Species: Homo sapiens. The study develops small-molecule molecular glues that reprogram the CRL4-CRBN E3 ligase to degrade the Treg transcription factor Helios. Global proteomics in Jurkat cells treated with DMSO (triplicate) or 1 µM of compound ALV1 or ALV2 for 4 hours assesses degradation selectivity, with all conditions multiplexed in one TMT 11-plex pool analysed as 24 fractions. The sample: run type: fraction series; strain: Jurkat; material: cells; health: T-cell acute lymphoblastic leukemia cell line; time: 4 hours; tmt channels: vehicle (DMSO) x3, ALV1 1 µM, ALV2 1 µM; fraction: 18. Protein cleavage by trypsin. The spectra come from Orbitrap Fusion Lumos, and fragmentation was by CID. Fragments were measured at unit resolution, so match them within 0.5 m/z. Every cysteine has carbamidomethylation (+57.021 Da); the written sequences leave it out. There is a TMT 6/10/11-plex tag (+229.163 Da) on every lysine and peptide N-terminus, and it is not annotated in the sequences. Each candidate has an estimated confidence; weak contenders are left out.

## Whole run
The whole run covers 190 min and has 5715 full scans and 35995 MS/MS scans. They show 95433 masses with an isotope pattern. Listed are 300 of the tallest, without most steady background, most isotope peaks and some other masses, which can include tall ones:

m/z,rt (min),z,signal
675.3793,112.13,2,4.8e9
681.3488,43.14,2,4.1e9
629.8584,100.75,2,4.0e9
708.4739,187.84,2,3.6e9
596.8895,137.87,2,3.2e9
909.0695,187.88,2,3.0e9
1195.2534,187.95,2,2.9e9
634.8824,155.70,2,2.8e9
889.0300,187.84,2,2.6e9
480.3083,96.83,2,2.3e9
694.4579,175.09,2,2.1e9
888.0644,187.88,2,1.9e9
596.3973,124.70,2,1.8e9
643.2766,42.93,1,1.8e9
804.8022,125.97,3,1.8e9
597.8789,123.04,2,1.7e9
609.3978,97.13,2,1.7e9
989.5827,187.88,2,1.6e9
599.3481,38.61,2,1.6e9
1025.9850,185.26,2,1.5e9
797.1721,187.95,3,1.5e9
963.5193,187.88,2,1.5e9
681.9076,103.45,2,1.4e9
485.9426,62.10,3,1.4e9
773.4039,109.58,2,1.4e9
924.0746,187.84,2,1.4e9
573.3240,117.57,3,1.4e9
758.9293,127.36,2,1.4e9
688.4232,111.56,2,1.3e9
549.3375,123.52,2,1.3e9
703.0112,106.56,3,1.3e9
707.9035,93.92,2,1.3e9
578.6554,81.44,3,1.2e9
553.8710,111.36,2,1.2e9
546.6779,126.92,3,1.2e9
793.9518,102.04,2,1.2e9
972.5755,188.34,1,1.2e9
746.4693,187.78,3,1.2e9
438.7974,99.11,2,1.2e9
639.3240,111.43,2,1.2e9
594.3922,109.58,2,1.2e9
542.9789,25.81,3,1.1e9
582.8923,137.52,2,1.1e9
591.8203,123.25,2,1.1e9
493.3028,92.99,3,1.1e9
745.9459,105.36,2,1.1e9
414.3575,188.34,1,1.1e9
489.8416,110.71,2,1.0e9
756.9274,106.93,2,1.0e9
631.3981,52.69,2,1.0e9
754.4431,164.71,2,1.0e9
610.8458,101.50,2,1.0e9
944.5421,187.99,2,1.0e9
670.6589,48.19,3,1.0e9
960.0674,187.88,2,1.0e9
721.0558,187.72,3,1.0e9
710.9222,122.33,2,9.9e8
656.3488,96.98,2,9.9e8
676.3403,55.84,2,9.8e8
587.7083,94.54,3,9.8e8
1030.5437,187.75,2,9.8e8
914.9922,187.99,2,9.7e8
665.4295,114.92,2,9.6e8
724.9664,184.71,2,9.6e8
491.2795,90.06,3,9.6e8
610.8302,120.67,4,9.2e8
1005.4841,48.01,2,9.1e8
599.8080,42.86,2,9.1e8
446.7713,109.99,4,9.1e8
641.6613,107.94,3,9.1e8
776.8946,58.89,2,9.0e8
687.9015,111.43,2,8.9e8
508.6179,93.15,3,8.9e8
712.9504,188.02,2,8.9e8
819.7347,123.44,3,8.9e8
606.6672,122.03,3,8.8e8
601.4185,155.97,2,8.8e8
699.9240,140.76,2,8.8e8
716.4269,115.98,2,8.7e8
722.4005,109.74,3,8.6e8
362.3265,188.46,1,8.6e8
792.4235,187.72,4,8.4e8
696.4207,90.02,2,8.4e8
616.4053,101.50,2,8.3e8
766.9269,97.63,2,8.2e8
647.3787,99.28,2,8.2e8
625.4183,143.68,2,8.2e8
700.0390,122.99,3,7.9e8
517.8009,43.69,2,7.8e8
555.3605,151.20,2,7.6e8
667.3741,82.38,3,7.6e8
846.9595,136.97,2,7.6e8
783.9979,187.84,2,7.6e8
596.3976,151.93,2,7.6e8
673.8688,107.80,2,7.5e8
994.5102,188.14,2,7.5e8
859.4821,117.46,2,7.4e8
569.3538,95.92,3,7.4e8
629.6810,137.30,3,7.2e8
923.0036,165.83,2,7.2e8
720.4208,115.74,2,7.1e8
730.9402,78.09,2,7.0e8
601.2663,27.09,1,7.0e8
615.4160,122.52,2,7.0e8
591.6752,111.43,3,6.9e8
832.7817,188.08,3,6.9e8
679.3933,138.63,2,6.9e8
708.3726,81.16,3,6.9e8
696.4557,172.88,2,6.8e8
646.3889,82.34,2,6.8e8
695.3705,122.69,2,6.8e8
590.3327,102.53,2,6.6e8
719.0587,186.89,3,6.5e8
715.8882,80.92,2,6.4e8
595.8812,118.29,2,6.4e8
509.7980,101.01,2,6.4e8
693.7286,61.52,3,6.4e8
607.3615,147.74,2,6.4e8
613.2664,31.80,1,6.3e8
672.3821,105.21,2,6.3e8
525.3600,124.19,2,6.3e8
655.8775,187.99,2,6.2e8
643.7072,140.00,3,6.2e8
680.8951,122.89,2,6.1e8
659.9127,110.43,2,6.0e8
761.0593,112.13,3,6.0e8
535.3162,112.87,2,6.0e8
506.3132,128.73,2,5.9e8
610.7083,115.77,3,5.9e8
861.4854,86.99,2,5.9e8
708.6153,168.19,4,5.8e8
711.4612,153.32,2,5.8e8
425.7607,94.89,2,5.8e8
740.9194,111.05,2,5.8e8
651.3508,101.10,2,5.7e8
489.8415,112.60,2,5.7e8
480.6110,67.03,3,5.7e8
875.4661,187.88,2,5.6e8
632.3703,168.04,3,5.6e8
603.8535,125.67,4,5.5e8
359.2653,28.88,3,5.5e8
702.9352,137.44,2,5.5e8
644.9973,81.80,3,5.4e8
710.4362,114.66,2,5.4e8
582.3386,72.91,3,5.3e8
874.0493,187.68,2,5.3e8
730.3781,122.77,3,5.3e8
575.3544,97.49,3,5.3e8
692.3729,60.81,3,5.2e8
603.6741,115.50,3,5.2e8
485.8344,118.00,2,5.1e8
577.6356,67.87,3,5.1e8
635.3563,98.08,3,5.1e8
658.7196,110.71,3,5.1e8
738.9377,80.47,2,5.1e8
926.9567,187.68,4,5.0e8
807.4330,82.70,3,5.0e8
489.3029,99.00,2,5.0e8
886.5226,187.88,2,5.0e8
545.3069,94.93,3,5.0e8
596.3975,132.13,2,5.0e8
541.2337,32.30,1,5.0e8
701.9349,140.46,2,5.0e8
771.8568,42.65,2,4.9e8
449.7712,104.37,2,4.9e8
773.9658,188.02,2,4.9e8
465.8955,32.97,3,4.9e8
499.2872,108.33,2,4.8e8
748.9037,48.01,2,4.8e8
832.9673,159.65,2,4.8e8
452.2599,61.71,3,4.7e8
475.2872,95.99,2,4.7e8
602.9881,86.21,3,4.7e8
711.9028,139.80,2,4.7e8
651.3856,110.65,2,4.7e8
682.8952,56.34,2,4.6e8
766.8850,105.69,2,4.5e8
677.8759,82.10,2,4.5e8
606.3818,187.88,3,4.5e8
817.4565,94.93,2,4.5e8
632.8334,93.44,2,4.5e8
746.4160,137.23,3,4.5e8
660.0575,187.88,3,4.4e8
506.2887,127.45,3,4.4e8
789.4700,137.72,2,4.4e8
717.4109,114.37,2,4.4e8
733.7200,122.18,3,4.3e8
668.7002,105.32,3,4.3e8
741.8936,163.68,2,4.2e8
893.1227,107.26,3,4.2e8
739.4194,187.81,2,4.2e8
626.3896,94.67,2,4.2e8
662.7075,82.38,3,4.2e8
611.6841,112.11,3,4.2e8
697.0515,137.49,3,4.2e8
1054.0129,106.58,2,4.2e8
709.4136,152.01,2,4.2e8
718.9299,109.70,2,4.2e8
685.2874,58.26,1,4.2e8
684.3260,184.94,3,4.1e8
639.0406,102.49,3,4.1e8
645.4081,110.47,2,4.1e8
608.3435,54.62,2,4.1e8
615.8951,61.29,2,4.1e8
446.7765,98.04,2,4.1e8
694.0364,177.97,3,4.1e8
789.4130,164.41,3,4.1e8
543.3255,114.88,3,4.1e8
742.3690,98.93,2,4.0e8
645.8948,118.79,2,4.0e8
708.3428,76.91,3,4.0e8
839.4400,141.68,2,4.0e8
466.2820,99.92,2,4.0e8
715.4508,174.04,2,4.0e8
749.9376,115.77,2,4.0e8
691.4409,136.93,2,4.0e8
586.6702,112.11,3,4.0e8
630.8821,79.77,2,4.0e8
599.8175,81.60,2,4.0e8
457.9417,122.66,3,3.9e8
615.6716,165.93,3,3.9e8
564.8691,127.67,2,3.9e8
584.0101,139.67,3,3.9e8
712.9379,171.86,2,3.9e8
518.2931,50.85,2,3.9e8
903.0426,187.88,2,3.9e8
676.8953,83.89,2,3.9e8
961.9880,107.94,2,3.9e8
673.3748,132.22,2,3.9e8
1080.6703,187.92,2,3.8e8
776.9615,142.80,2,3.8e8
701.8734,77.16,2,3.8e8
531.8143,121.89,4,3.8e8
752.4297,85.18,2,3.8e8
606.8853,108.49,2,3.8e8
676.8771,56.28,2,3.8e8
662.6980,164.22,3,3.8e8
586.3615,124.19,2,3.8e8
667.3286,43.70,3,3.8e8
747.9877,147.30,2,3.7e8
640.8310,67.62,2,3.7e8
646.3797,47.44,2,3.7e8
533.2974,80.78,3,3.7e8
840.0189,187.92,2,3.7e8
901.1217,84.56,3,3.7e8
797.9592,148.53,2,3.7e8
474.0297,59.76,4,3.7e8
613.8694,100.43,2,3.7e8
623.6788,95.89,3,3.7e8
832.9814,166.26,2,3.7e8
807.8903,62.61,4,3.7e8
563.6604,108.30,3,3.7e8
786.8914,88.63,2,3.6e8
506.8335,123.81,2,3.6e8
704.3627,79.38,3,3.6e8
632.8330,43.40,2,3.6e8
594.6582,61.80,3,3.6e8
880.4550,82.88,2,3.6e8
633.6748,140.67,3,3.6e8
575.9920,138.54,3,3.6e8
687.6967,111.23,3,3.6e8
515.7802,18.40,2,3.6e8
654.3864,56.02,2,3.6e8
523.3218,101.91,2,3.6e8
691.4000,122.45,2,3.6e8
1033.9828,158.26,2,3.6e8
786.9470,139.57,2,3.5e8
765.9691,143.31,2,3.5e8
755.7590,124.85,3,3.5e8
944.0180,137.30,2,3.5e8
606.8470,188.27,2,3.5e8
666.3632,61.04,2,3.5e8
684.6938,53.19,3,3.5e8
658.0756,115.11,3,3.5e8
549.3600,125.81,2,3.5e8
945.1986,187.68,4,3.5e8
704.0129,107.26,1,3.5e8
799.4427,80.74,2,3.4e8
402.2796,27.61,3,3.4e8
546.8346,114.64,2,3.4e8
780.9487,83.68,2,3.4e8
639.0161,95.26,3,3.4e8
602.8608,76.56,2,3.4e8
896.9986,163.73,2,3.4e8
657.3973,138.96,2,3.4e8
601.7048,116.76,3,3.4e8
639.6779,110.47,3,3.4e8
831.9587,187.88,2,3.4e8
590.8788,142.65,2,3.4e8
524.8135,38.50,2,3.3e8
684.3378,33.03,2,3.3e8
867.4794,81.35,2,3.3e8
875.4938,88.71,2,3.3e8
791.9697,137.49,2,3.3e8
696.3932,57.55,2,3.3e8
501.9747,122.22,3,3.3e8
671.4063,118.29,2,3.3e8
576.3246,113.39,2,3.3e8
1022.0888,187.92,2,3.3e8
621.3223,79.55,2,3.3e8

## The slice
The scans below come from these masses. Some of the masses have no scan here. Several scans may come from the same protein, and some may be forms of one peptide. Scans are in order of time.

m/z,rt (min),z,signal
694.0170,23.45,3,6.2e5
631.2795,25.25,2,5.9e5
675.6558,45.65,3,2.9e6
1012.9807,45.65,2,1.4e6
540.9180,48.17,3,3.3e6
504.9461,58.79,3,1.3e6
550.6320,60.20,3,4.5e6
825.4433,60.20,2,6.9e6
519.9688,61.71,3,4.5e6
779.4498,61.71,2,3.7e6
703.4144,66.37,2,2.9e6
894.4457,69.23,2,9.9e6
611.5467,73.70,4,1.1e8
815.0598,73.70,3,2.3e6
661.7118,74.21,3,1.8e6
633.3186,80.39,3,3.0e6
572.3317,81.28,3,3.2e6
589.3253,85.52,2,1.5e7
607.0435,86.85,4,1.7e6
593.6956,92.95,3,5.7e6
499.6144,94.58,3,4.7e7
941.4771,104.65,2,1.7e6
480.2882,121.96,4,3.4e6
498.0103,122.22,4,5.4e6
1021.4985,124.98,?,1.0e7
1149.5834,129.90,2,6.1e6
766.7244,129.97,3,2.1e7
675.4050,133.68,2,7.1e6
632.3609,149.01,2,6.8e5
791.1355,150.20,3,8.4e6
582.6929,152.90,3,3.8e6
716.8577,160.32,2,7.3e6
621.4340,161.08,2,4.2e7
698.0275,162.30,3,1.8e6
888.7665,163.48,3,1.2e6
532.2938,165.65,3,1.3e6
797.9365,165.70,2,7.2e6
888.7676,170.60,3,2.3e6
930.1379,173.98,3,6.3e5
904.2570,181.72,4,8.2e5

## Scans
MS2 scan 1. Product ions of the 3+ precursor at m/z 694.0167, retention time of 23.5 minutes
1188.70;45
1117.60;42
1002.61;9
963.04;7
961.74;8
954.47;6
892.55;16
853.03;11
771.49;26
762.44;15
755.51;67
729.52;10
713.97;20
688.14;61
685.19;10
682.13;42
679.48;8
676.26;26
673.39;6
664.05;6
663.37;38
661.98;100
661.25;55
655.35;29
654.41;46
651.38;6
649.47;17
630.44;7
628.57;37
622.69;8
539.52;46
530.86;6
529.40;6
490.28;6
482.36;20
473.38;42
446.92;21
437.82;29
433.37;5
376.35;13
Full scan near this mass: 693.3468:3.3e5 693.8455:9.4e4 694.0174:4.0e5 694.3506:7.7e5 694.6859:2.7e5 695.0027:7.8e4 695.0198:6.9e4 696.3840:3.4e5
Peak assignments:
- y1 +K, 376.35
- y2 +Y, 539.52
- y3 +D, 654.41
- y4 +T, 755.51
- y5 +H, 892.55
- y5++, 446.92
- y6++ +A, 482.36
- y10++, 676.26
- b3 +NNA, 529.40
- b4 +V, 628.57
- b5 +T, 729.52
- b8 +GSE, 1002.61
- b9 +D, 1117.60
- b10 +A, 1188.70
- b11++ +H, 663.37
- b12++ +T, 713.97
- b13++ +D, 771.49
- b14++ +Y, 853.03
- y7-H2O++, 530.86
- b13-H2O++, 762.44
- p-H2O+++, 688.14
Rank 1: NNAVTGSEDAHTDYK 0.99
Protein: UDP-N-acetylglucosamine transferase subunit ALG13 (ALG13, Q9NP73)

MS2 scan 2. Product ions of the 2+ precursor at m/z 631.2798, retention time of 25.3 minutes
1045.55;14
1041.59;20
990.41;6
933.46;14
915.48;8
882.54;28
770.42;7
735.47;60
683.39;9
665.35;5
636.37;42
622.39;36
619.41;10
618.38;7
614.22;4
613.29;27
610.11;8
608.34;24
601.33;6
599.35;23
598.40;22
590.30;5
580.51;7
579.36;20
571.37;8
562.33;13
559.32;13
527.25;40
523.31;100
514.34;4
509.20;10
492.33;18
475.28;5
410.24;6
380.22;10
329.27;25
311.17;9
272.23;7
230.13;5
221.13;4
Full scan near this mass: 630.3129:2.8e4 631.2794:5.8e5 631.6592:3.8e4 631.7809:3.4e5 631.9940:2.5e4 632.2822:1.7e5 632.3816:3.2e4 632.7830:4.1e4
Peak assignments: no assignments
Rank 1: none found

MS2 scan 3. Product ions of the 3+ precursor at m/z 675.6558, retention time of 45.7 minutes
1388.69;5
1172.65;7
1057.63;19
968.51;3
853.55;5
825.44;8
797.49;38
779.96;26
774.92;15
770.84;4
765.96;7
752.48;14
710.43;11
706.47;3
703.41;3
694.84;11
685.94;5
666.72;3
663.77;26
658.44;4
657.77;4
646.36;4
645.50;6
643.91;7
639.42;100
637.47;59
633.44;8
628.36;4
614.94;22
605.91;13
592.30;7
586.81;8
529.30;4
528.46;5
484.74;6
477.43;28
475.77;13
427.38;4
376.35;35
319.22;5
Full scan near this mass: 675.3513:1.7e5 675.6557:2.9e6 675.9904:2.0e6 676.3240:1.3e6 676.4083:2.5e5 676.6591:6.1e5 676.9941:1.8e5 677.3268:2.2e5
Peak assignments:
- y1 +K, 376.35
- y2 +T, 477.43
- y3 +C, 637.47
- y3++, 319.22
- y4 +D, 752.48
- y5 +T, 853.55
- y5++, 427.38
- y6 +D, 968.51
- y6++, 484.74
- y8++ +PY, 614.94
- y9++ +S, 658.44
- b4, 710.43
- b5 +S, 797.49
- b7 +PY, 1057.63
- b8 +D, 1172.65
- b8++, 586.81
- b10 +TD, 1388.69
- b10++, 694.84
- b11++ +C, 774.92
- b12++ +T, 825.44
- y6-H2O++, 475.77
- y8-H2O++, 605.91
- b9-H2O++, 628.36
- b10-H2O++, 685.94
- b11-H2O++, 765.96
Rank 1: TYSESPYDTDCTK 0.99
Protein: Coiled-coil domain-containing protein 186 (CCDC186, Q7Z3E2)

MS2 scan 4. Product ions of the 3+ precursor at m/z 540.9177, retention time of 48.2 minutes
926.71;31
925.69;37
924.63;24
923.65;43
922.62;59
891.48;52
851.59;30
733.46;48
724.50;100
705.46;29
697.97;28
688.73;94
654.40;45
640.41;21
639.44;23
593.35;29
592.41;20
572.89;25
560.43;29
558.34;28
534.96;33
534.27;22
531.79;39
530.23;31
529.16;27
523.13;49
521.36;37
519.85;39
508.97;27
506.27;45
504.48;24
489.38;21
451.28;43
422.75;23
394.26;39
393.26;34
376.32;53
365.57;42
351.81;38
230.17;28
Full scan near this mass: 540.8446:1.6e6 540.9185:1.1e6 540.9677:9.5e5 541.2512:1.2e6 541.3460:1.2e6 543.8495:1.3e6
Peak assignments:
- y5, 534.27
- y9, 891.48
- y11++ +SH, 558.34
- b2 +FE, 506.27
- b3 +S, 593.35
- b5++ +HG, 394.26
- b6++ +G, 422.75
- b7++ +G, 451.28
- b9++ +WG, 572.89
- b10++ +Y, 654.40
- b11++ +S, 697.97
- b12++ +A, 733.46
- p-H2O+++, 534.96
Rank 1: FESHGGGWGYSAH 0.99
Protein: E3 ubiquitin-protein ligase MYCBP2 (MYCBP2, O75592)

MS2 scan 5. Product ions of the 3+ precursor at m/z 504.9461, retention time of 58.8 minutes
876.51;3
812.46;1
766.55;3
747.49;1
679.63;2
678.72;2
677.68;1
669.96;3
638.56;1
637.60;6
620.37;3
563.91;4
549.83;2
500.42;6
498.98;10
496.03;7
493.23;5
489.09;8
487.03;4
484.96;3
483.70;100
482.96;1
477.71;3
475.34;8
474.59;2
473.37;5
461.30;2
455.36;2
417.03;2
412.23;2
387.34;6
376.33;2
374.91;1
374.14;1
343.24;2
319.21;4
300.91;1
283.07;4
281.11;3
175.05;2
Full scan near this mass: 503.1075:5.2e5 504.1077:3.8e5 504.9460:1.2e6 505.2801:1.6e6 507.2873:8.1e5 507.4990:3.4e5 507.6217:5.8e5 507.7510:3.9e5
Peak assignments:
- y3 +LVR, 387.34
- y4 +I, 500.42
- y5 +H, 637.60
- y5++, 319.21
- y6 +E, 766.55
- b1 +I, 343.24
- b4 +CPM[Oxidation], 747.49
- b5 +E, 876.51
- b7++ +HI, 563.91
- b9++ +LV, 669.96
- a2, 475.34
- y5 isotope, 638.56
Rank 1: ICPM[Oxidation]EHILVR 0.99
Protein: Condensin-2 complex subunit G2 (NCAPG2, Q86XI2)

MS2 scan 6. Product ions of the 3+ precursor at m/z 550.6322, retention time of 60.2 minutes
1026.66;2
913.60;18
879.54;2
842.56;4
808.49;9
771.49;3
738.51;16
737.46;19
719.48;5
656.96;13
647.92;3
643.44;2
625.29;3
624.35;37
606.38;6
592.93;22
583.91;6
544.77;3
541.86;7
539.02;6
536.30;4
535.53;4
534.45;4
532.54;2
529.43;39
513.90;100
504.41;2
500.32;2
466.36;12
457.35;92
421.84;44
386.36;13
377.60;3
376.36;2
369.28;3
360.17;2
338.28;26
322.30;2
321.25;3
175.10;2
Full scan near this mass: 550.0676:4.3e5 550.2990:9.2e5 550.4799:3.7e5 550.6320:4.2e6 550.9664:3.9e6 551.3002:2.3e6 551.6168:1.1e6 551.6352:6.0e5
Peak assignments:
- y2 +YR, 338.28
- y3 +Q, 466.36
- y5 +AS, 624.35
- y6 +L, 737.46
- y6++, 369.28
- y7 +A, 808.49
- y8 +A, 879.54
- y9++ +Q, 504.41
- b4, 643.44
- b5 +Q, 771.49
- b5++, 386.36
- b6 +A, 842.56
- b6++, 421.84
- b7 +A, 913.60
- b7++, 457.35
- b8 +L, 1026.66
- b8++, 513.90
- b10++ +AS, 592.93
- b11++ +Q, 656.96
- y2-NH3, 321.25
- y5-H2O, 606.38
- y6-H2O, 719.48
- b10-H2O++, 583.91
- b11-H2O++, 647.92
- p-H2O+++, 544.77
- y5 isotope, 625.29
Rank 1: LN[Deamidated]GQQAALASQYR 0.99
Protein: Protein PRRC2C (PRRC2C, Q9Y520)

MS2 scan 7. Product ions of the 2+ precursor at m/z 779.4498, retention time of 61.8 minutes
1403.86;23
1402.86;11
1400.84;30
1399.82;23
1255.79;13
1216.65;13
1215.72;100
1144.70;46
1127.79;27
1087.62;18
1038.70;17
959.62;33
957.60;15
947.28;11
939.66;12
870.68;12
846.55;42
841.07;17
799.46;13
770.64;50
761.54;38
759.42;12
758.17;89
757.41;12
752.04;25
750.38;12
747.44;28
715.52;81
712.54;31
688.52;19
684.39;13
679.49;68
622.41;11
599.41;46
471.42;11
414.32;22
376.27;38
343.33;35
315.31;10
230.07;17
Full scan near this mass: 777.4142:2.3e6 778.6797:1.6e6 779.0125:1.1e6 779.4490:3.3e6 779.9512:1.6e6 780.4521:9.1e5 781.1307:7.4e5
Peak assignments:
- y6, 688.52
- y8 +SA, 846.55
- y9 +I, 959.62
- y10 +Q, 1087.62
- y11 +G, 1144.70
- y12 +A, 1215.72
- b1 +I, 343.33
- b2 +A, 414.32
- b3 +G, 471.42
- b4 +Q, 599.41
- b5 +I, 712.54
- b6 +S, 799.46
- b7 +A, 870.68
- b8 +S, 957.60
- b10 +VA, 1127.79
- b11 +Q, 1255.79
- b8-H2O, 939.66
- b9-H2O, 1038.70
- a1, 315.31
- p-H2O++, 770.64
- y12 isotope, 1216.65
Rank 1: IAGQISASVAQQR 0.99
Protein: E3 ubiquitin-protein ligase MYCBP2 (MYCBP2, O75592)

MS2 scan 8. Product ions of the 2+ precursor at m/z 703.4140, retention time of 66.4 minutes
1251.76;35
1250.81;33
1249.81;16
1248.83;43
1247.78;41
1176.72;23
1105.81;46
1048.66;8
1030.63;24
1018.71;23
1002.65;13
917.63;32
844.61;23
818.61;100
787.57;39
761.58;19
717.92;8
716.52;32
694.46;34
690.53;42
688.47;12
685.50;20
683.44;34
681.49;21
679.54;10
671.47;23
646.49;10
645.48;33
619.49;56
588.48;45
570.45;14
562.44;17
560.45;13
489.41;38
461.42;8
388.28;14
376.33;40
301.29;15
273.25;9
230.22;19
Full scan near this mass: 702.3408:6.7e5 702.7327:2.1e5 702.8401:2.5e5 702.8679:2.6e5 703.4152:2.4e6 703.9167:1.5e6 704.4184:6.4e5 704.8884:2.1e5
Peak assignments:
- y1 +K, 376.33
- y2 +W, 562.44
- y3 +G, 619.49
- y4 +A, 690.53
- y5 +A, 761.58
- y6 +G, 818.61
- y7 +V, 917.63
- y8 +T, 1018.71
- y9 +S, 1105.81
- b1 +A, 301.29
- b2 +S, 388.28
- b3 +T, 489.41
- b4 +V, 588.48
- b5 +G, 645.48
- b6 +A, 716.52
- b7 +A, 787.57
- b8 +G, 844.61
- b9 +W, 1030.63
- b4-H2O, 570.45
- a1, 273.25
- a3, 461.42
- a4, 560.45
- a9, 1002.65
- p-H2O++, 694.46
- b5 isotope, 646.49
Rank 1: ASTVGAAGWK 0.99
Protein: Deoxyuridine 5'-triphosphate nucleotidohydrolase, mitochondrial (DUT, P33316)

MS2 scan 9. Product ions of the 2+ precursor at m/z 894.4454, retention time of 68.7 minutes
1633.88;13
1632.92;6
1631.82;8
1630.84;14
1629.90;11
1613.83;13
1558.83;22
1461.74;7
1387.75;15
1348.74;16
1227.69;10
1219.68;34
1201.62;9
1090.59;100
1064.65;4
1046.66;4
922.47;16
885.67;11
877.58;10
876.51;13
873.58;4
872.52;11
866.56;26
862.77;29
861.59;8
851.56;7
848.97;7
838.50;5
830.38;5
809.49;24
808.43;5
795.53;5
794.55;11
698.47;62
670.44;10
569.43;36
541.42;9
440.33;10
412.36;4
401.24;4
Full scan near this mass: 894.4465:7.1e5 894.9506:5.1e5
Peak assignments:
- y3 +PER, 401.24
- y7, 922.47
- y9 +PA, 1090.59
- y10 +E, 1219.68
- y11 +E, 1348.74
- y12 +L, 1461.74
- b2 +PL, 440.33
- b3 +E, 569.43
- b4 +E, 698.47
- b5 +P, 795.53
- b6 +A, 866.56
- b8 +PT, 1064.65
- b9 +Y, 1227.69
- b10 +C, 1387.75
- b12 +PE, 1613.83
- y6-NH3, 808.43
- y10-H2O, 1201.62
- b8-H2O, 1046.66
- a2, 412.36
- a3, 541.42
- a4, 670.44
- a6, 838.50
- p-H2O++, 885.67
Rank 1: PLEEPAPTYCPER 0.99
Protein: Probable ATP-dependent RNA helicase DHX37 (DHX37, Q8IY37)

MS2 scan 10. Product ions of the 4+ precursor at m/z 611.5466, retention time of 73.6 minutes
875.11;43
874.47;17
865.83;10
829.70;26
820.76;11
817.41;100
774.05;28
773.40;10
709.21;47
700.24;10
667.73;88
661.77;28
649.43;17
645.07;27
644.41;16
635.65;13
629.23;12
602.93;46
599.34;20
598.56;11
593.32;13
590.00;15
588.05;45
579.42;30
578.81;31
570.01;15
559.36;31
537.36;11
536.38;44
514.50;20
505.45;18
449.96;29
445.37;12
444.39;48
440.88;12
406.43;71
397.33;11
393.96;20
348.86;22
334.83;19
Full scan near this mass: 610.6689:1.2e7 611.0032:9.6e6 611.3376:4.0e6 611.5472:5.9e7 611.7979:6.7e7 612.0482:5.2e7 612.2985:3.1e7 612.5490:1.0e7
Peak assignments:
- y2 +CK, 536.38
- y3 +L, 649.43
- y4++ +H, 393.96
- y7++ +CLD, 588.05
- y8++ +I, 644.41
- y9++ +E, 709.21
- y10++ +E, 773.40
- y12++ +DS, 874.47
- y13+++ +H, 629.23
- y14+++ +D, 667.73
- b2 +VD, 444.39
- b3 +D, 559.36
- b4++ +H, 348.86
- b5++ +D, 406.43
- b6++ +S, 449.96
- b7++ +E, 514.50
- b8++ +E, 578.81
- b12++, 829.70
- b8-H2O++, 570.01
- b9++ or y8-H2O++, 635.65
- b2 isotope, 445.37
- y2 isotope, 537.36
Rank 1: VDDHDSEEICLDHLCK 0.99
Protein: Zinc finger CCCH-type antiviral protein 1 (ZC3HAV1, Q7Z2W4)

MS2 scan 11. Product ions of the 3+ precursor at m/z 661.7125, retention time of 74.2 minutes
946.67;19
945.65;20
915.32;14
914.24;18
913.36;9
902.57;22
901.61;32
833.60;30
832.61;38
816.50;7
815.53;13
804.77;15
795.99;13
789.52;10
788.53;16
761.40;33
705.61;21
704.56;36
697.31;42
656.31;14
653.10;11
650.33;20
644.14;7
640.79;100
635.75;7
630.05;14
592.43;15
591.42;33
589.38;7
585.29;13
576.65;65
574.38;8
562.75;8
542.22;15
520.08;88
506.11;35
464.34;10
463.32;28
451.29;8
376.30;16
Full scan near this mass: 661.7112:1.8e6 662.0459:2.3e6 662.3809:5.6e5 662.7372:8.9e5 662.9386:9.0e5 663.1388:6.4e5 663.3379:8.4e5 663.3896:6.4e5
Peak assignments:
- y1 +K, 376.30
- y2 +S, 463.32
- y3 +Q, 591.42
- y4 +L, 704.56
- y5 +Q, 832.61
- y6 +L, 945.65
- y7++ +H, 542.22
- b3 +CQA, 589.38
- b6 +AQL, 901.61
- b6++, 451.29
- b7++ +H, 520.08
- b8++ +L, 576.65
- b9++ +Q, 640.79
- b11++ +LQ, 761.40
- b12++ +S, 804.77
- y3-NH3, 574.38
- y5-NH3, 815.53
- b5 or y12-H2O++, 788.53
- y2 isotope, 464.34
- y3 isotope, 592.43
- y4 isotope, 705.61
- y5-NH3 isotope, 816.50
- b6 isotope, 902.57
Rank 1: CQAAQLHLQLQSK 0.99
Protein: Alpha-soluble NSF attachment protein (NAPA, P54920)

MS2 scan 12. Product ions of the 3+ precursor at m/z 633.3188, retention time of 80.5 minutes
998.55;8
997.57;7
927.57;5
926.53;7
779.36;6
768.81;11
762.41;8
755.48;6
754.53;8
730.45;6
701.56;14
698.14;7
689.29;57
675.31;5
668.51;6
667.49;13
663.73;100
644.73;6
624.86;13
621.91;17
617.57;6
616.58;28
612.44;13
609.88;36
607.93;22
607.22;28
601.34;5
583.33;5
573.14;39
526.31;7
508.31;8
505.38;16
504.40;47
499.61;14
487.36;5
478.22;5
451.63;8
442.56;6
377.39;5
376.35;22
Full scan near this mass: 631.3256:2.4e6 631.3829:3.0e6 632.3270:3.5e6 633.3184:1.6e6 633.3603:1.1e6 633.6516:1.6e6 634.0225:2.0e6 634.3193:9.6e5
Peak assignments:
- y1 +K, 376.35
- y2 +Q, 504.40
- y3 +Y, 667.49
- y4 +S, 754.53
- y8++, 624.86
- y9++ +E, 689.29
- b4, 779.36
- b5 +F, 926.53
- b6 +A, 997.57
- b6++, 499.61
- b7++ +M[Oxidation], 573.14
- b8++ +S, 616.58
- y1 isotope, 377.39
- y2 isotope, 505.38
- y3 isotope, 668.51
Rank 1: QYEEFAM[Oxidation]SYQK 0.99
Protein: Regulator of nonsense transcripts 2 (UPF2, Q9HAU5)

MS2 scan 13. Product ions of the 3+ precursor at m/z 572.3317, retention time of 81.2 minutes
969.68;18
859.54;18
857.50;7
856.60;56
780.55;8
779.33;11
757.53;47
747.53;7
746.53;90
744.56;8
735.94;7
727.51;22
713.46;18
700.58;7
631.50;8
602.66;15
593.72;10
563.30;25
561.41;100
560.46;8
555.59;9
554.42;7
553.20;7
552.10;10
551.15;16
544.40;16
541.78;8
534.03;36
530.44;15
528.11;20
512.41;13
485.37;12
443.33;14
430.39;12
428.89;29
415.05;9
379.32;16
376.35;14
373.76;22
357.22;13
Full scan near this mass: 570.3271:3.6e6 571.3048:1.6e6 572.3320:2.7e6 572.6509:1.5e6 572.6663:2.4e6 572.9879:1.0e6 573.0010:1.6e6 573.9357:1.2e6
Peak assignments: no assignments
Rank 1: unknown

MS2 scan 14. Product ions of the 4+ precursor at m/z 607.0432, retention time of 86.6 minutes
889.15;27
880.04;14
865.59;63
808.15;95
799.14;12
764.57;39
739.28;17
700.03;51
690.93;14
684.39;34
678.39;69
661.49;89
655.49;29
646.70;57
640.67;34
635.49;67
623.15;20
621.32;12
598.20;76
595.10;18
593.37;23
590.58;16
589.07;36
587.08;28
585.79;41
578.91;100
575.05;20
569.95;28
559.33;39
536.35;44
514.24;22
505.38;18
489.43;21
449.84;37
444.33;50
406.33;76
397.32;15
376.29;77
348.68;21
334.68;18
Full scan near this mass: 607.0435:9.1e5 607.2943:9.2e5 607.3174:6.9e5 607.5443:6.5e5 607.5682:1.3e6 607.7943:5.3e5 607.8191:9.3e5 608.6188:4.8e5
Compared with scan 10, this peptide measures about 18.01 Da lighter. Shared peaks include scan 10's b2, b3, b4++, b5++, b6++, b7++, b8++ and y2. Shifted by that mass, divided by the ion's charge: that scan's y9++ to 700.03, y10++ to 764.57, y12++ to 865.59, y13+++ to 623.15, y14+++ to 661.49.
Peak assignments:
- y1 +K, 376.29
- y2 +C, 536.35
- y9++, 700.03
- y10++ +E, 764.57
- y11++ +S, 808.15
- y12++ +D, 865.59
- y13+++ +H, 623.15
- y14+++ +D, 661.49
- b2 +VD, 444.33
- b3 +D, 559.33
- b4++ +H, 348.68
- b5++ +D, 406.33
- b6++ +S, 449.84
- b7++ +E, 514.24
- b8++ +E, 578.91
- b13++, 889.15
- y9-H2O++, 690.93
- y11-H2O++, 799.14
- b13-H2O++, 880.04
- y8++ or b9++, 635.49
Rank 1: VDDHDSEEICLD[Dehydrated]HLCK 0.75; else VDDHDSEE[Dehydrated]ICLDHLCK 0.05
Protein: Zinc finger CCCH-type antiviral protein 1 (ZC3HAV1, Q7Z2W4), if the peptide is right

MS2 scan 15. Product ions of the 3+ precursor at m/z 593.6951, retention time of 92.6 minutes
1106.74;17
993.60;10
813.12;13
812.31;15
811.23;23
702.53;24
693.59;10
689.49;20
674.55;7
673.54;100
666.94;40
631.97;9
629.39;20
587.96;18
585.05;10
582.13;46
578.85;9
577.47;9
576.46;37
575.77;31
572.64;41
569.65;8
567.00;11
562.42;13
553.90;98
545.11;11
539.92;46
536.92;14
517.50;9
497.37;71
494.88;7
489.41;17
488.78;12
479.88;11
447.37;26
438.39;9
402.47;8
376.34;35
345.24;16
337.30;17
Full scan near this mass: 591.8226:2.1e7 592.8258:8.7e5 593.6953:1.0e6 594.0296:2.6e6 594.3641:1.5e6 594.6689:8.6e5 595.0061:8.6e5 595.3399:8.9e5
Peak assignments:
- y1 +K, 376.34
- y2 +L, 489.41
- y3 +S, 576.46
- y4 +P, 673.54
- y4++, 337.30
- y10++, 631.97
- b2 +RM, 517.50
- b7, 993.60
- b7++, 497.37
- b8 +L, 1106.74
- b8++, 553.90
- b11++ +PSL, 702.53
- b8-H2O++, 545.11
- b11-H2O++ or b4-H2O, 693.59
- p-H2O+++, 587.96
- y3 isotope, 577.47
- y4 isotope, 674.55
Rank 1: RMPPPANLPSLK 0.85
Protein: Protein PRRC2C (PRRC2C, Q9Y520) (or a close relative)

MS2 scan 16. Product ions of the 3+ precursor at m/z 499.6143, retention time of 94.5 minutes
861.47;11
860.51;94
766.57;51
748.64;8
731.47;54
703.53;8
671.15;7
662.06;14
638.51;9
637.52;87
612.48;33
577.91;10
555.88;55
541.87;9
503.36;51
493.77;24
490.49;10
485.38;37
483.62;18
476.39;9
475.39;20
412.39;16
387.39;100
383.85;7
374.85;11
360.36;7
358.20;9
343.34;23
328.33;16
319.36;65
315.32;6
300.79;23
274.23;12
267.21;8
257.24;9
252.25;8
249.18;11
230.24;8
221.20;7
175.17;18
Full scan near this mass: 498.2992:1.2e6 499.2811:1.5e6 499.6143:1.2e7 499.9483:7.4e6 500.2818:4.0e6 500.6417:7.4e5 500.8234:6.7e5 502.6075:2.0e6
Against scan 5, this peptide measures about 16.00 Da lighter. The peaks in common include scan 5's b1, y3, y5, y5++ and y6. Shifted by that mass, divided by the ion's charge: scan 5's b4 to 731.47, b5 to 860.51, b7++ to 555.88, b9++ to 662.06.
Peak assignments:
- y1 +R, 175.17
- y2 +V, 274.23
- y3 +L, 387.39
- y5 +HI, 637.52
- y5++, 319.36
- y6 +E, 766.57
- y6++, 383.85
- y9++ +CPM, 577.91
- b1 +I, 343.34
- b2 +C, 503.36
- b2++, 252.25
- b3++ +P, 300.79
- b4 +M, 731.47
- b5 +E, 860.51
- b7++ +HI, 555.88
- b8++ +L, 612.48
- b9++ +V, 662.06
- y2-NH3, 257.24
- y6-H2O++, 374.85
- b2-H2O, 485.38
- b6-H2O++, 490.49
- a1, 315.32
- a2, 475.39
- p-H2O+++, 493.77
- y5 isotope, 638.51
- b5 isotope, 861.47
Rank 1: ICPMEHILVR 0.99
Protein: Condensin-2 complex subunit G2 (NCAPG2, Q86XI2)

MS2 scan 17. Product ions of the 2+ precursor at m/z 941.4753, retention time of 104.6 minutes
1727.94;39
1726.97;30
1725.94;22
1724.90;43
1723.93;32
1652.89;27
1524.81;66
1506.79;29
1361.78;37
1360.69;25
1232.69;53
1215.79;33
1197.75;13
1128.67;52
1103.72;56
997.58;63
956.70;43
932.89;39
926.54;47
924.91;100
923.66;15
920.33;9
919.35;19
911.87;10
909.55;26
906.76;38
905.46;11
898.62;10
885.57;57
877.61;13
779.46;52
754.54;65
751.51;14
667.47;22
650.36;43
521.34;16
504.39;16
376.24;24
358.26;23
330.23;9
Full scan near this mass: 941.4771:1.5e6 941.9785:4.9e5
Relative to scan 12, this peptide measures about 16.00 Da lighter. The peaks in common include that scan's b4, b5, b6, y1, y3 and y4.
Peak assignments:
- y1 +K, 376.24
- y3 +YQ, 667.47
- y4 +S, 754.54
- y5 +M, 885.57
- y6 +A, 956.70
- y7 +F, 1103.72
- y8 +E, 1232.69
- y9 +E, 1361.78
- y10 +Y, 1524.81
- b1 +Q, 358.26
- b2 +Y, 521.34
- b3 +E, 650.36
- b4 +E, 779.46
- b5 +F, 926.54
- b6 +A, 997.58
- b7 +M, 1128.67
- b8 +S, 1215.79
- b10 +YQ, 1506.79
- b5-NH3, 909.55
- b8-H2O, 1197.75
- b9-H2O, 1360.69
- a1, 330.23
- a4, 751.51
- a5, 898.62
- y2 or b2-NH3, 504.39
- p-H2O++, 932.89
Rank 1: QYEEFAMSYQK 0.99
Protein: Regulator of nonsense transcripts 2 (UPF2, Q9HAU5)

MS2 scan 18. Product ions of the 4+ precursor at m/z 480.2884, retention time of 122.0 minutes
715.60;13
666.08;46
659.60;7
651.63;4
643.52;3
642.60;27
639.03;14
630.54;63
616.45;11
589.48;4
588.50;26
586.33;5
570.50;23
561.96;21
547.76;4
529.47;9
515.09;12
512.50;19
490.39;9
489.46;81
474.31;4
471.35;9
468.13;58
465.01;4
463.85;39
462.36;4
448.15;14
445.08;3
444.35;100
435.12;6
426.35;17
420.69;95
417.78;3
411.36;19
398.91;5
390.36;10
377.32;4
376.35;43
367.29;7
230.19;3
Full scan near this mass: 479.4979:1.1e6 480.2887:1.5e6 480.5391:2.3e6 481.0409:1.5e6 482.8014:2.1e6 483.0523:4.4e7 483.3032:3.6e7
Peak assignments:
- y1 +K, 376.35
- y2 +L, 489.46
- y3 +V, 588.50
- y4 +A, 659.60
- y5++ +H, 398.91
- y9++, 639.03
- y9+++, 426.35
- b2 +WL, 529.47
- b3 +L, 642.60
- b4++ +H, 390.36
- b6++ +DE, 512.50
- b8++ +VH, 630.54
- b9++ +A, 666.08
- b9+++, 444.35
- b10++ +V, 715.60
- b11+++ +L, 515.09
- b8+++ or y9-H2O+++, 420.69
- b5++ or y6++, 448.15
- y2-H2O or b10-H2O+++, 471.35
- y8++ or y3-H2O, 570.50
- y1 isotope, 377.32
- y2 isotope, 490.39
- y3 isotope, 589.48
- b3 isotope, 643.52
Rank 1: WLLHDEVHAVLK 0.99
Protein: Protein rogdi homolog (ROGDI, Q9GZN7)

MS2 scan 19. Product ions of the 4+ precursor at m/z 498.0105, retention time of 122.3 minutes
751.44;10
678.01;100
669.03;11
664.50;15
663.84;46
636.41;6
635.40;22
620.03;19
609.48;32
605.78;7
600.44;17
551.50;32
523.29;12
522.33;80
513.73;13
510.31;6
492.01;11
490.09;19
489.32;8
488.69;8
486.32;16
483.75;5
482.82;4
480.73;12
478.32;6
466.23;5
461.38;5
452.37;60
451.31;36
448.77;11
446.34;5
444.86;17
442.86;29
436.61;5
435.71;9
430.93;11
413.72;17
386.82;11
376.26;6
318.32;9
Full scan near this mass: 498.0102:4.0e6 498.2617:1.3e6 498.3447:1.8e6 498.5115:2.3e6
Peak assignments:
- y3 +FER, 451.31
- y4 +A, 522.33
- y5 +L, 635.40
- y5++, 318.32
- y6++ +H, 386.82
- y9++ +LSE, 551.50
- y10++ +H, 620.03
- b2 +FT, 478.32
- b3 +W, 664.50
- b4 +S, 751.44
- b4++, 376.26
- b5++ +H, 444.86
- b8++ +LSE, 609.48
- b9++ +H, 678.01
- b9+++, 452.37
- b8-H2O++, 600.44
- b9-H2O++, 669.03
- y4 isotope, 523.29
Rank 1: FTWSHLSEHLAFER 0.99
Protein: Activator of basal transcription 1 (ABT1, Q9ULW3)

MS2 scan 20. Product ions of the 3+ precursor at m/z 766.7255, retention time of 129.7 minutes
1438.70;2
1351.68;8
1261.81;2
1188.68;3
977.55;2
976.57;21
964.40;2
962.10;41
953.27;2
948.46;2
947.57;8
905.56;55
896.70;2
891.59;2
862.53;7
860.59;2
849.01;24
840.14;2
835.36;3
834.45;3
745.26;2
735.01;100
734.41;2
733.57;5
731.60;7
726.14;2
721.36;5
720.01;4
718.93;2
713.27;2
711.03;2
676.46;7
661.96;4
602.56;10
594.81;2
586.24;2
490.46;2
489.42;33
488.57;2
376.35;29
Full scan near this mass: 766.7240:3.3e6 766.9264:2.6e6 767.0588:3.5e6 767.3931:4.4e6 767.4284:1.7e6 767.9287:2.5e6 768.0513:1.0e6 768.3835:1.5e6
Peak assignments:
- y1 +K, 376.35
- y2 +L, 489.42
- y3 +I, 602.56
- y4 +E, 731.60
- y5 +E, 860.59
- y9++, 661.96
- b5, 733.57
- b6 +E, 862.53
- b7 +N, 976.57
- b9 +PD, 1188.68
- b9++, 594.81
- b10 +Y, 1351.68
- b10++, 676.46
- b11 +S, 1438.70
- b11++, 720.01
- b13++ +EE, 849.01
- b14++ +I, 905.56
- b15++ +L, 962.10
- b13-H2O++, 840.14
- b14-H2O++, 896.70
- b15-H2O++, 953.27
- a6, 834.45
- y2 isotope, 490.46
- b5 isotope, 734.41
- b7 isotope, 977.55
Rank 1: ASMDVENPDYSEEILK 0.99
Protein: U3 small nucleolar RNA-associated protein 6 homolog (UTP6, Q9NYH9)

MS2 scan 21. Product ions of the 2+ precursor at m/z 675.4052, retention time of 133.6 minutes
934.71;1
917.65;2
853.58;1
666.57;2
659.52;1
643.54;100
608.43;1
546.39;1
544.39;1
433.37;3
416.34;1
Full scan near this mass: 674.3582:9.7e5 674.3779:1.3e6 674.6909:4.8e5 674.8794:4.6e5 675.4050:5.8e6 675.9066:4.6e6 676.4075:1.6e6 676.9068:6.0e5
Peak assignments:
- y2 +GK, 433.37
- b2 +WQ, 544.39
Rank 1: WQM[Oxidation]LIGK 0.90
Protein: Zinc finger CCCH-type antiviral protein 1 (ZC3HAV1, Q7Z2W4)

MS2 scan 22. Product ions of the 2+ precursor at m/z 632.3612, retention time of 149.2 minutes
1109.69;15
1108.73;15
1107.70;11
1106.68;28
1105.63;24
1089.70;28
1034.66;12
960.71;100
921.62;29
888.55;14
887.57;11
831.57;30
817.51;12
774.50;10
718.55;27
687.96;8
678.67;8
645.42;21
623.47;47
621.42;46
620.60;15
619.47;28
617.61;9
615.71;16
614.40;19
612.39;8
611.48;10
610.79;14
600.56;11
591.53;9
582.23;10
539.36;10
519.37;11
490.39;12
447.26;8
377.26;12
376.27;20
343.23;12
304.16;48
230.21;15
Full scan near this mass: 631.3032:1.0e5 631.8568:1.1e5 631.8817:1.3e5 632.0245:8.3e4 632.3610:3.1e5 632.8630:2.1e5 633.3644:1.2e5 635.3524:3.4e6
Peak assignments:
- y2 +ER, 304.16
- y5 +VLE, 645.42
- y6 +E, 774.50
- y7 +F, 921.62
- b1 +L, 343.23
- b2 +F, 490.39
- b3 +E, 619.47
- b4 +V, 718.55
- b5 +L, 831.57
- b6 +E, 960.71
- b7 +E, 1089.70
- a3, 591.53
- p-H2O++, 623.47
- b3 isotope, 620.60
Rank 1: LFEVLEER 0.99
Protein: E3 ubiquitin-protein ligase TRIM36 (TRIM36, Q9NQ86)

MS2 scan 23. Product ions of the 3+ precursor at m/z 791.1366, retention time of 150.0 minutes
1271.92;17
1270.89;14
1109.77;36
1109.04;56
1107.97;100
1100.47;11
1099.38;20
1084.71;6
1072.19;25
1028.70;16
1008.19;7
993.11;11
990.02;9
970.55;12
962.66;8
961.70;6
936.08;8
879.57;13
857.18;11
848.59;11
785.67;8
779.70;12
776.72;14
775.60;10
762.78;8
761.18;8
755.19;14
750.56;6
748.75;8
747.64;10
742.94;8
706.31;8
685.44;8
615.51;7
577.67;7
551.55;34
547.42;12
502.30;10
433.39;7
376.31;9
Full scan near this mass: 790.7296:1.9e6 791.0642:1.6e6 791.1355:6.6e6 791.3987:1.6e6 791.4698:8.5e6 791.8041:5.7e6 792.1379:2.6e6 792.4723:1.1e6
Peak assignments:
- y1 +K, 376.31
- y2 +G, 433.39
- y3 +N, 547.42
- y5 +SL, 747.64
- y6 +T, 848.59
- y7 +L, 961.70
- y10 +PVL, 1270.89
- y12++ +GR, 742.94
- b3 +SAN, 502.30
- b4 +I, 615.51
- b5 +C, 775.60
- b8++ +IGR, 551.55
- b11++ +PVL, 706.31
- b12++ +L, 762.78
- b16++, 970.55
- b8-NH3, 1084.71
Rank 1: SANICIGRPVLLTSLNGK 0.99
Protein: ATPase family gene 2 protein homolog A (AFG2A, Q8NB90)

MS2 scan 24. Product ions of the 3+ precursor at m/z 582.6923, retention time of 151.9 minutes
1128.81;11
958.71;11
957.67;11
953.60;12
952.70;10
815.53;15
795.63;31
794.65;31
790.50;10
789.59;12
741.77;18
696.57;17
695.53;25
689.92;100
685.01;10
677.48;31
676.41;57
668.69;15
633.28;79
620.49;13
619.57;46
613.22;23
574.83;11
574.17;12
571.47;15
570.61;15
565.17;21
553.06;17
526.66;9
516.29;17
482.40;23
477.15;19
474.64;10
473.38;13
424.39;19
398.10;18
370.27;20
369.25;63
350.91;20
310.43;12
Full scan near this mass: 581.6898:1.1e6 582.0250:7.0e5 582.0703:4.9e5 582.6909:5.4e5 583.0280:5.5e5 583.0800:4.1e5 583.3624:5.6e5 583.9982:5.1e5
Peak assignments:
- y3 +PPR, 369.25
- y4 +I, 482.40
- y5 +H, 619.57
- y5++, 310.43
- y6 +G, 676.41
- y7 +L, 789.59
- y8 +Y, 952.70
- y8++, 477.15
- y9++ +V, 526.66
- y13+++, 473.38
- b5, 695.53
- b6 +V, 794.65
- b7 +Y, 957.67
- b10++ +LGH, 633.28
- b11++ +I, 689.92
- y3 isotope, 370.27
- y5 isotope, 620.49
- y6 isotope, 677.48
Rank 1: VVPGIVYLGHIPPR 0.99
Protein: Activator of basal transcription 1 (ABT1, Q9ULW3)

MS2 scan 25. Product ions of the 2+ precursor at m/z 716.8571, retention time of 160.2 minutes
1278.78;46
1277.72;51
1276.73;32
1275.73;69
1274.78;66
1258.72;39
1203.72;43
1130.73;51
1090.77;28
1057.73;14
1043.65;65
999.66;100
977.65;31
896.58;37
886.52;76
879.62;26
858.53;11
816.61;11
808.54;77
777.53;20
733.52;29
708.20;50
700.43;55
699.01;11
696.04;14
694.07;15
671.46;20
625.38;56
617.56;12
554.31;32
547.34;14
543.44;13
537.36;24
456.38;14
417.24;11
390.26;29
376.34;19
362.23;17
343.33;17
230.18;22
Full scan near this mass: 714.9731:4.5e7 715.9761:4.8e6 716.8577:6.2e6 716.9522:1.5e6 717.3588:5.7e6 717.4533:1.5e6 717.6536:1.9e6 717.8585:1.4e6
Peak assignments:
- y4, 547.34
- y5 +W, 733.52
- y6 +Y, 896.58
- y7 +F, 1043.65
- b1 +C, 390.26
- b2 +F, 537.36
- b3 +Y, 700.43
- b4 +W, 886.52
- b5 +L, 999.66
- b6 +M, 1130.73
- b7 +Q, 1258.72
- y3-NH3, 417.24
- y6-NH3, 879.62
- a1, 362.23
- a4, 858.53
- p-H2O++, 708.20
Rank 1: CFYWLMQR 0.99
Protein: Actin-related protein 8 (ACTR8, Q9H981)

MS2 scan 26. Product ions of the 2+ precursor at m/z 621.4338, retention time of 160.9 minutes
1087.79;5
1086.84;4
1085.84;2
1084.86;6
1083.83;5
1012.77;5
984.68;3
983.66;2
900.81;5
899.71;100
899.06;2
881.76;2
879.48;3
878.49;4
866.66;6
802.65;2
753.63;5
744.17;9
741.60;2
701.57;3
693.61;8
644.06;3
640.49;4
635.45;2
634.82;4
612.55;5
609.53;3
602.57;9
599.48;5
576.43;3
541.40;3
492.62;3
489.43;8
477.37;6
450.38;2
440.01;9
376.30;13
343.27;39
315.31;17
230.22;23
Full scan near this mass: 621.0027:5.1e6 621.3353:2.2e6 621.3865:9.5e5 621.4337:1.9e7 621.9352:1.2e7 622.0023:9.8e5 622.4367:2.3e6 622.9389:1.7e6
Peak assignments:
- y1 +K, 376.30
- y2 +L, 489.43
- y3 +L, 602.57
- y4 +V, 701.57
- y5 +T, 802.65
- y6 +P, 899.71
- y6++, 450.38
- b1 +L, 343.27
- b3 +PT, 541.40
- b4 +V, 640.49
- b5 +L, 753.63
- b6 +L, 866.66
- y6-H2O, 881.76
- a1, 315.31
- y6 isotope, 900.81
Rank 1: LPTVLLK 0.90; else LPTVLIK 0.10
Protein: U3 small nucleolar ribonucleoprotein protein IMP3 (IMP3, Q9NV31) (or a close relative)

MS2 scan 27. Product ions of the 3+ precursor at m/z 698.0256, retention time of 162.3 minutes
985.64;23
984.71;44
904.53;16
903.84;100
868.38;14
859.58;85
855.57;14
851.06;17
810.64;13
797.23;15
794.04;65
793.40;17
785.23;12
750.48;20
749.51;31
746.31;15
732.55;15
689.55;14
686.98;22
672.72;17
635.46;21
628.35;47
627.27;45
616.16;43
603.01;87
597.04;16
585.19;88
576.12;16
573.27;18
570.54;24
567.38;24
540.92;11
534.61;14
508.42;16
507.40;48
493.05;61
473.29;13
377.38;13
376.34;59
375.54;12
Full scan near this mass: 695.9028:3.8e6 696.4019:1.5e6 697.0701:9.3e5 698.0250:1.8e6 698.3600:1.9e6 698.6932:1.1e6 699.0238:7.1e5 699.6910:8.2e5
Peak assignments:
- y1 +K, 376.34
- y2 +M, 507.40
- y3 +Q, 635.46
- y4 +N, 749.51
- y7++ +QCI, 576.12
- b3 +FSY, 627.27
- b5 +DL, 855.57
- b8++ +SQC, 616.16
- b9++ +I, 672.72
- b11++ +NQ, 793.40
- y2 isotope, 508.42
Rank 1: FSYDLSQCINQMK 0.99
Protein: Golgi membrane protein 1 (GOLM1, Q8NBJ4)

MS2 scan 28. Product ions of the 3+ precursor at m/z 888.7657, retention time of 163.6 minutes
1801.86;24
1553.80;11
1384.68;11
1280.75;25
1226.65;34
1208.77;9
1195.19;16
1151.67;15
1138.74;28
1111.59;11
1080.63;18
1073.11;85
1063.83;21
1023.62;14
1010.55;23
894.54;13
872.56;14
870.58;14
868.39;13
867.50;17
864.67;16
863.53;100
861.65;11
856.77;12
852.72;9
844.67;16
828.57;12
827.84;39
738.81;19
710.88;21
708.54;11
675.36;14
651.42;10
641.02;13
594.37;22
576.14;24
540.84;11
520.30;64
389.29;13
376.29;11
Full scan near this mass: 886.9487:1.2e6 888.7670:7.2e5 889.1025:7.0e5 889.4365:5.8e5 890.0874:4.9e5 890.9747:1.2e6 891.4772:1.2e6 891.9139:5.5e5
Peak assignments:
- y3 +LTR, 389.29
- y4 +M, 520.30
- y7 +PFV, 863.53
- y8 +M[Oxidation], 1010.55
- y9 +T, 1111.59
- y10 +D, 1226.65
- y12 +SA, 1384.68
- b4, 594.37
- b5 +G, 651.42
- b6 +G, 708.54
- b8 +GE, 894.54
- b10 +GE, 1080.63
- b10++, 540.84
- b11 +A, 1151.67
- b12 +E, 1280.75
- b12++, 641.02
- b15 +SAD, 1553.80
- b16++ +T, 827.84
- b17 +M[Oxidation], 1801.86
- b19++ +PF, 1023.62
- b20++ +V, 1073.11
- b21++ +M, 1138.74
- b22++ +L, 1195.19
- b13-H2O++, 675.36
- b14-H2O++, 710.88
- y7 isotope, 864.67
Rank 1: GPPLGGGEGEAESADTM[Oxidation]PFVMLTR 0.99
Protein: Regulator of nonsense transcripts 2 (UPF2, Q9HAU5)

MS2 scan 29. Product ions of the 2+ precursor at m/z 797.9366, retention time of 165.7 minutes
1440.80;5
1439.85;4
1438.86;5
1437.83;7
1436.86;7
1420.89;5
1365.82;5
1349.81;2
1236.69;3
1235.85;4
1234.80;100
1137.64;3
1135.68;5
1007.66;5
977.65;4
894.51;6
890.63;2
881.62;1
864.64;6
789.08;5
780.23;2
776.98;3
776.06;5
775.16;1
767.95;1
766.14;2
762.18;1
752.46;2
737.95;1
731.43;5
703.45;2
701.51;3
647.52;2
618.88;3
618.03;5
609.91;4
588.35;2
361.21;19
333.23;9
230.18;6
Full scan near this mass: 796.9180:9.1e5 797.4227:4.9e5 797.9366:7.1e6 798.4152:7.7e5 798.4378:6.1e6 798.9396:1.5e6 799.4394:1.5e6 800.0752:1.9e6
Peak assignments:
- y6, 701.51
- y7 +Y, 864.64
- y8 +L, 977.65
- y9 +C, 1137.64
- y10 +P, 1234.80
- y10++, 618.03
- b1 +M, 361.21
- b4 +PCL, 731.43
- b5 +Y, 894.51
- b6 +L, 1007.66
- b7 +Q, 1135.68
- b8 +T, 1236.69
- b9 +L, 1349.81
- b10 +A, 1420.89
- a1, 333.23
- a4, 703.45
- p-H2O++, 789.08
- y10 isotope, 1235.85
Rank 1: MPCLYLQTLAR 0.99
Protein: E3 ubiquitin-protein ligase MYCBP2 (MYCBP2, O75592)

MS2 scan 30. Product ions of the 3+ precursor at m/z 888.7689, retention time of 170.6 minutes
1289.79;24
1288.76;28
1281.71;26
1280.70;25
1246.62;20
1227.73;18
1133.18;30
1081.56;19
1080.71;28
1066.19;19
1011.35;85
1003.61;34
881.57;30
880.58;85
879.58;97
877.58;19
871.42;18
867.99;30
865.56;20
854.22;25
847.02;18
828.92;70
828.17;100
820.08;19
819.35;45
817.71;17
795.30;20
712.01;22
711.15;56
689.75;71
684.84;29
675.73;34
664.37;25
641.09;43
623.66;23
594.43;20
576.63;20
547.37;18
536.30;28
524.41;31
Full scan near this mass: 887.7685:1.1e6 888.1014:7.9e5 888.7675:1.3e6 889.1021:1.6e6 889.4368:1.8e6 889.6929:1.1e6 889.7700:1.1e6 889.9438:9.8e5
Same precursor as scan 28, but 7 min later. A modification may sit on another residue here, which would move the fragments between the two sites. Recurring here: that scan's b4, b10, b12, b12++ and b16++.
Peak assignments:
- y4, 536.30
- y7 +PFV, 879.58
- b4, 594.43
- b10, 1080.71
- b12 +AE, 1280.70
- b12++, 641.09
- b16++, 828.17
- b13-H2O++, 675.73
- b14-H2O++, 711.15
- b10 isotope, 1081.56
Rank 1: GPPLGGGEGEAESADTMPFVM[Oxidation]LTR 0.60; else DHCCQGTGHSVEKSSCK 0.05
Protein: Regulator of nonsense transcripts 2 (UPF2, Q9HAU5), if the peptide is right

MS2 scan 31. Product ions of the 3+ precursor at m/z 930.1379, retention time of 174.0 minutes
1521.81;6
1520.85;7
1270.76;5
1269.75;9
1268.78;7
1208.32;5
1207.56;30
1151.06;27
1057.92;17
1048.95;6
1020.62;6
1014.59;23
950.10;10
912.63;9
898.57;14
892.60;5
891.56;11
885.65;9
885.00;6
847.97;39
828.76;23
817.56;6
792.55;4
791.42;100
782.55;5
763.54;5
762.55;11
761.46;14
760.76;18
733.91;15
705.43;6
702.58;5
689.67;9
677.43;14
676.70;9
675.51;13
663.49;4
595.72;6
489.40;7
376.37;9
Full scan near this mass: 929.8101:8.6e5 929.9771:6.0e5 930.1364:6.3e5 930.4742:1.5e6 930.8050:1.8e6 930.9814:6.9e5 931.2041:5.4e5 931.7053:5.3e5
Peak assignments:
- y1 +K, 376.37
- y2 +I, 489.40
- y4 +GE, 675.51
- y5 +S, 762.55
- y6 +E, 891.56
- y7 +E, 1020.62
- b9++, 689.67
- b12++ +YDL, 885.00
- b15++ +EES, 1057.92
- b18++ +GEI, 1207.56
- b11++ or y12-H2O++, 828.76
- y5 isotope, 763.54
- y6 isotope, 892.60
Rank 1: IHQALYCFDYDLEESGEIK 0.99
Protein: Condensin-2 complex subunit G2 (NCAPG2, Q86XI2)

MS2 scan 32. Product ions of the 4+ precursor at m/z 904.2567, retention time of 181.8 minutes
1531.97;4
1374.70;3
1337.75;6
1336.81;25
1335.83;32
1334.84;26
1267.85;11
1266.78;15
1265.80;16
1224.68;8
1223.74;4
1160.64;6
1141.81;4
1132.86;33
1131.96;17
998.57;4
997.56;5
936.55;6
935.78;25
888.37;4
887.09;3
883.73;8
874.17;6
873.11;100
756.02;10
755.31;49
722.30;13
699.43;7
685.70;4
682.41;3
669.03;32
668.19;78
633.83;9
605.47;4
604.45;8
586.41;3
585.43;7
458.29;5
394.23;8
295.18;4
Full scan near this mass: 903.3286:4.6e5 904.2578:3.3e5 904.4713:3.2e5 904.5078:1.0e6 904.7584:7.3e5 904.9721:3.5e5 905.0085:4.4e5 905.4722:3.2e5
Peak assignments:
- y10, 1334.84
- y10++, 668.19
- y23++, 1335.83
- b2 +DL, 458.29
- b10, 1265.80
- b10++, 633.83
- b20-H2O++, 1131.96
- b10 isotope, 1266.78
Rank 1: DLPPPPPPPQPPAPIQPQSVPPPIQPEAEK 0.60
Protein: Protein PRRC2C (PRRC2C, Q9Y520), if the peptide is right

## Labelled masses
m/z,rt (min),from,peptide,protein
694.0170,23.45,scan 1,NNAVTGSEDAHTDYK,ALG13
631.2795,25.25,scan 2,unassigned,-
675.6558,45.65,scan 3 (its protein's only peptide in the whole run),TYSESPYDTDCTK,CCDC186 (rests on one peptide)
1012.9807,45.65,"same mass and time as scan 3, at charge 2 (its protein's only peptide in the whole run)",TYSESPYDTDCTK,CCDC186 (rests on one peptide)
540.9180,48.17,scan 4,FESHGGGWGYSAH,MYCBP2
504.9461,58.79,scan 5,ICPM[Oxidation]EHILVR,NCAPG2
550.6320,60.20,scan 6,LN[Deamidated]GQQAALASQYR,PRRC2C
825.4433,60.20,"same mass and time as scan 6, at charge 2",LN[Deamidated]GQQAALASQYR,PRRC2C
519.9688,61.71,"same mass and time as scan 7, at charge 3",IAGQISASVAQQR,MYCBP2
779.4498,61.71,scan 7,IAGQISASVAQQR,MYCBP2
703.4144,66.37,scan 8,ASTVGAAGWK,DUT
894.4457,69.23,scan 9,PLEEPAPTYCPER,DHX37
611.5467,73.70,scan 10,VDDHDSEEICLDHLCK,ZC3HAV1
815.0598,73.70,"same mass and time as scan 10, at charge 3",VDDHDSEEICLDHLCK,ZC3HAV1
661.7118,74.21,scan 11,CQAAQLHLQLQSK,NAPA
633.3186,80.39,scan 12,QYEEFAM[Oxidation]SYQK,UPF2
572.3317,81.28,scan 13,unassigned,-
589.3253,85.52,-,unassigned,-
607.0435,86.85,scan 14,VDDHDSEEICLD[Dehydrated]HLCK (uncertain),"ZC3HAV1, if the peptide is right"
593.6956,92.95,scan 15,RMPPPANLPSLK,PRRC2C (or a close relative)
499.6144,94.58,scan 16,ICPMEHILVR,NCAPG2
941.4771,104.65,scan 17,QYEEFAMSYQK,UPF2
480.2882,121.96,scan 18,WLLHDEVHAVLK,ROGDI
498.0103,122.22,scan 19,FTWSHLSEHLAFER,ABT1
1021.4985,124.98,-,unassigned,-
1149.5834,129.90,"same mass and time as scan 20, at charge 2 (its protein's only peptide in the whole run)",ASMDVENPDYSEEILK,UTP6 (rests on one peptide)
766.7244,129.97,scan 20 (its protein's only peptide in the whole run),ASMDVENPDYSEEILK,UTP6 (rests on one peptide)
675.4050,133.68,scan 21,WQM[Oxidation]LIGK,ZC3HAV1
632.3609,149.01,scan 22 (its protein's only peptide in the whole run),LFEVLEER,TRIM36 (rests on one peptide)
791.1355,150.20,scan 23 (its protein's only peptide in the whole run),SANICIGRPVLLTSLNGK,AFG2A (rests on one peptide)
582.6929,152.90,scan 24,VVPGIVYLGHIPPR,ABT1
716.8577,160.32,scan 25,CFYWLMQR,ACTR8
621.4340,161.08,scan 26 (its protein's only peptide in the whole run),LPTVLLK,IMP3 (or a close relative) (rests on one peptide)
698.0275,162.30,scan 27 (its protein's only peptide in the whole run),FSYDLSQCINQMK,GOLM1 (rests on one peptide)
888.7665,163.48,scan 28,GPPLGGGEGEAESADTM[Oxidation]PFVMLTR,UPF2
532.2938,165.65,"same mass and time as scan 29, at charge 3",MPCLYLQTLAR,MYCBP2
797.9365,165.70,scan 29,MPCLYLQTLAR,MYCBP2
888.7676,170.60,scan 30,GPPLGGGEGEAESADTMPFVM[Oxidation]LTR (uncertain),"UPF2, if the peptide is right"
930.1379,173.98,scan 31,IHQALYCFDYDLEESGEIK,NCAPG2
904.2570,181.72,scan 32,DLPPPPPPPQPPAPIQPQSVPPPIQPEAEK (uncertain),"PRRC2C, if the peptide is right"

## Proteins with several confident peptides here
- Scans 4, 7 and 29: 3 peptides of E3 ubiquitin-protein ligase MYCBP2 (MYCBP2, O75592). These scans cover residues 1237-1249, 3390-3400 and 3880-3892 of its 4678 residues.
- Scans 5, 16 and 31: 2 peptides of Condensin-2 complex subunit G2 (NCAPG2, Q86XI2). These scans cover residues 189-207 and 497-506 of its 1143 residues.
- Scans 6 and 15: 2 peptides of Protein PRRC2C (PRRC2C, Q9Y520). These scans cover residues 53-64 and 230-242 of its 2896 residues. 1 of the peptides could also come from a close relative. Scan 32 may belong here too.
- Scans 10 and 21: 2 peptides of Zinc finger CCCH-type antiviral protein 1 (ZC3HAV1, Q7Z2W4). These scans cover residues 504-519 and 538-544 of its 902 residues. Scan 14 may belong here too.
- Scans 12, 17 and 28: 2 peptides of Regulator of nonsense transcripts 2 (UPF2, Q9HAU5). These scans cover residues 398-408 and 1153-1176 of its 1272 residues. Scan 30 may belong here too.
- Scans 19 and 24: 2 peptides of Activator of basal transcription 1 (ABT1, Q9ULW3). These scans cover residues 43-56 and 151-164 of its 272 residues.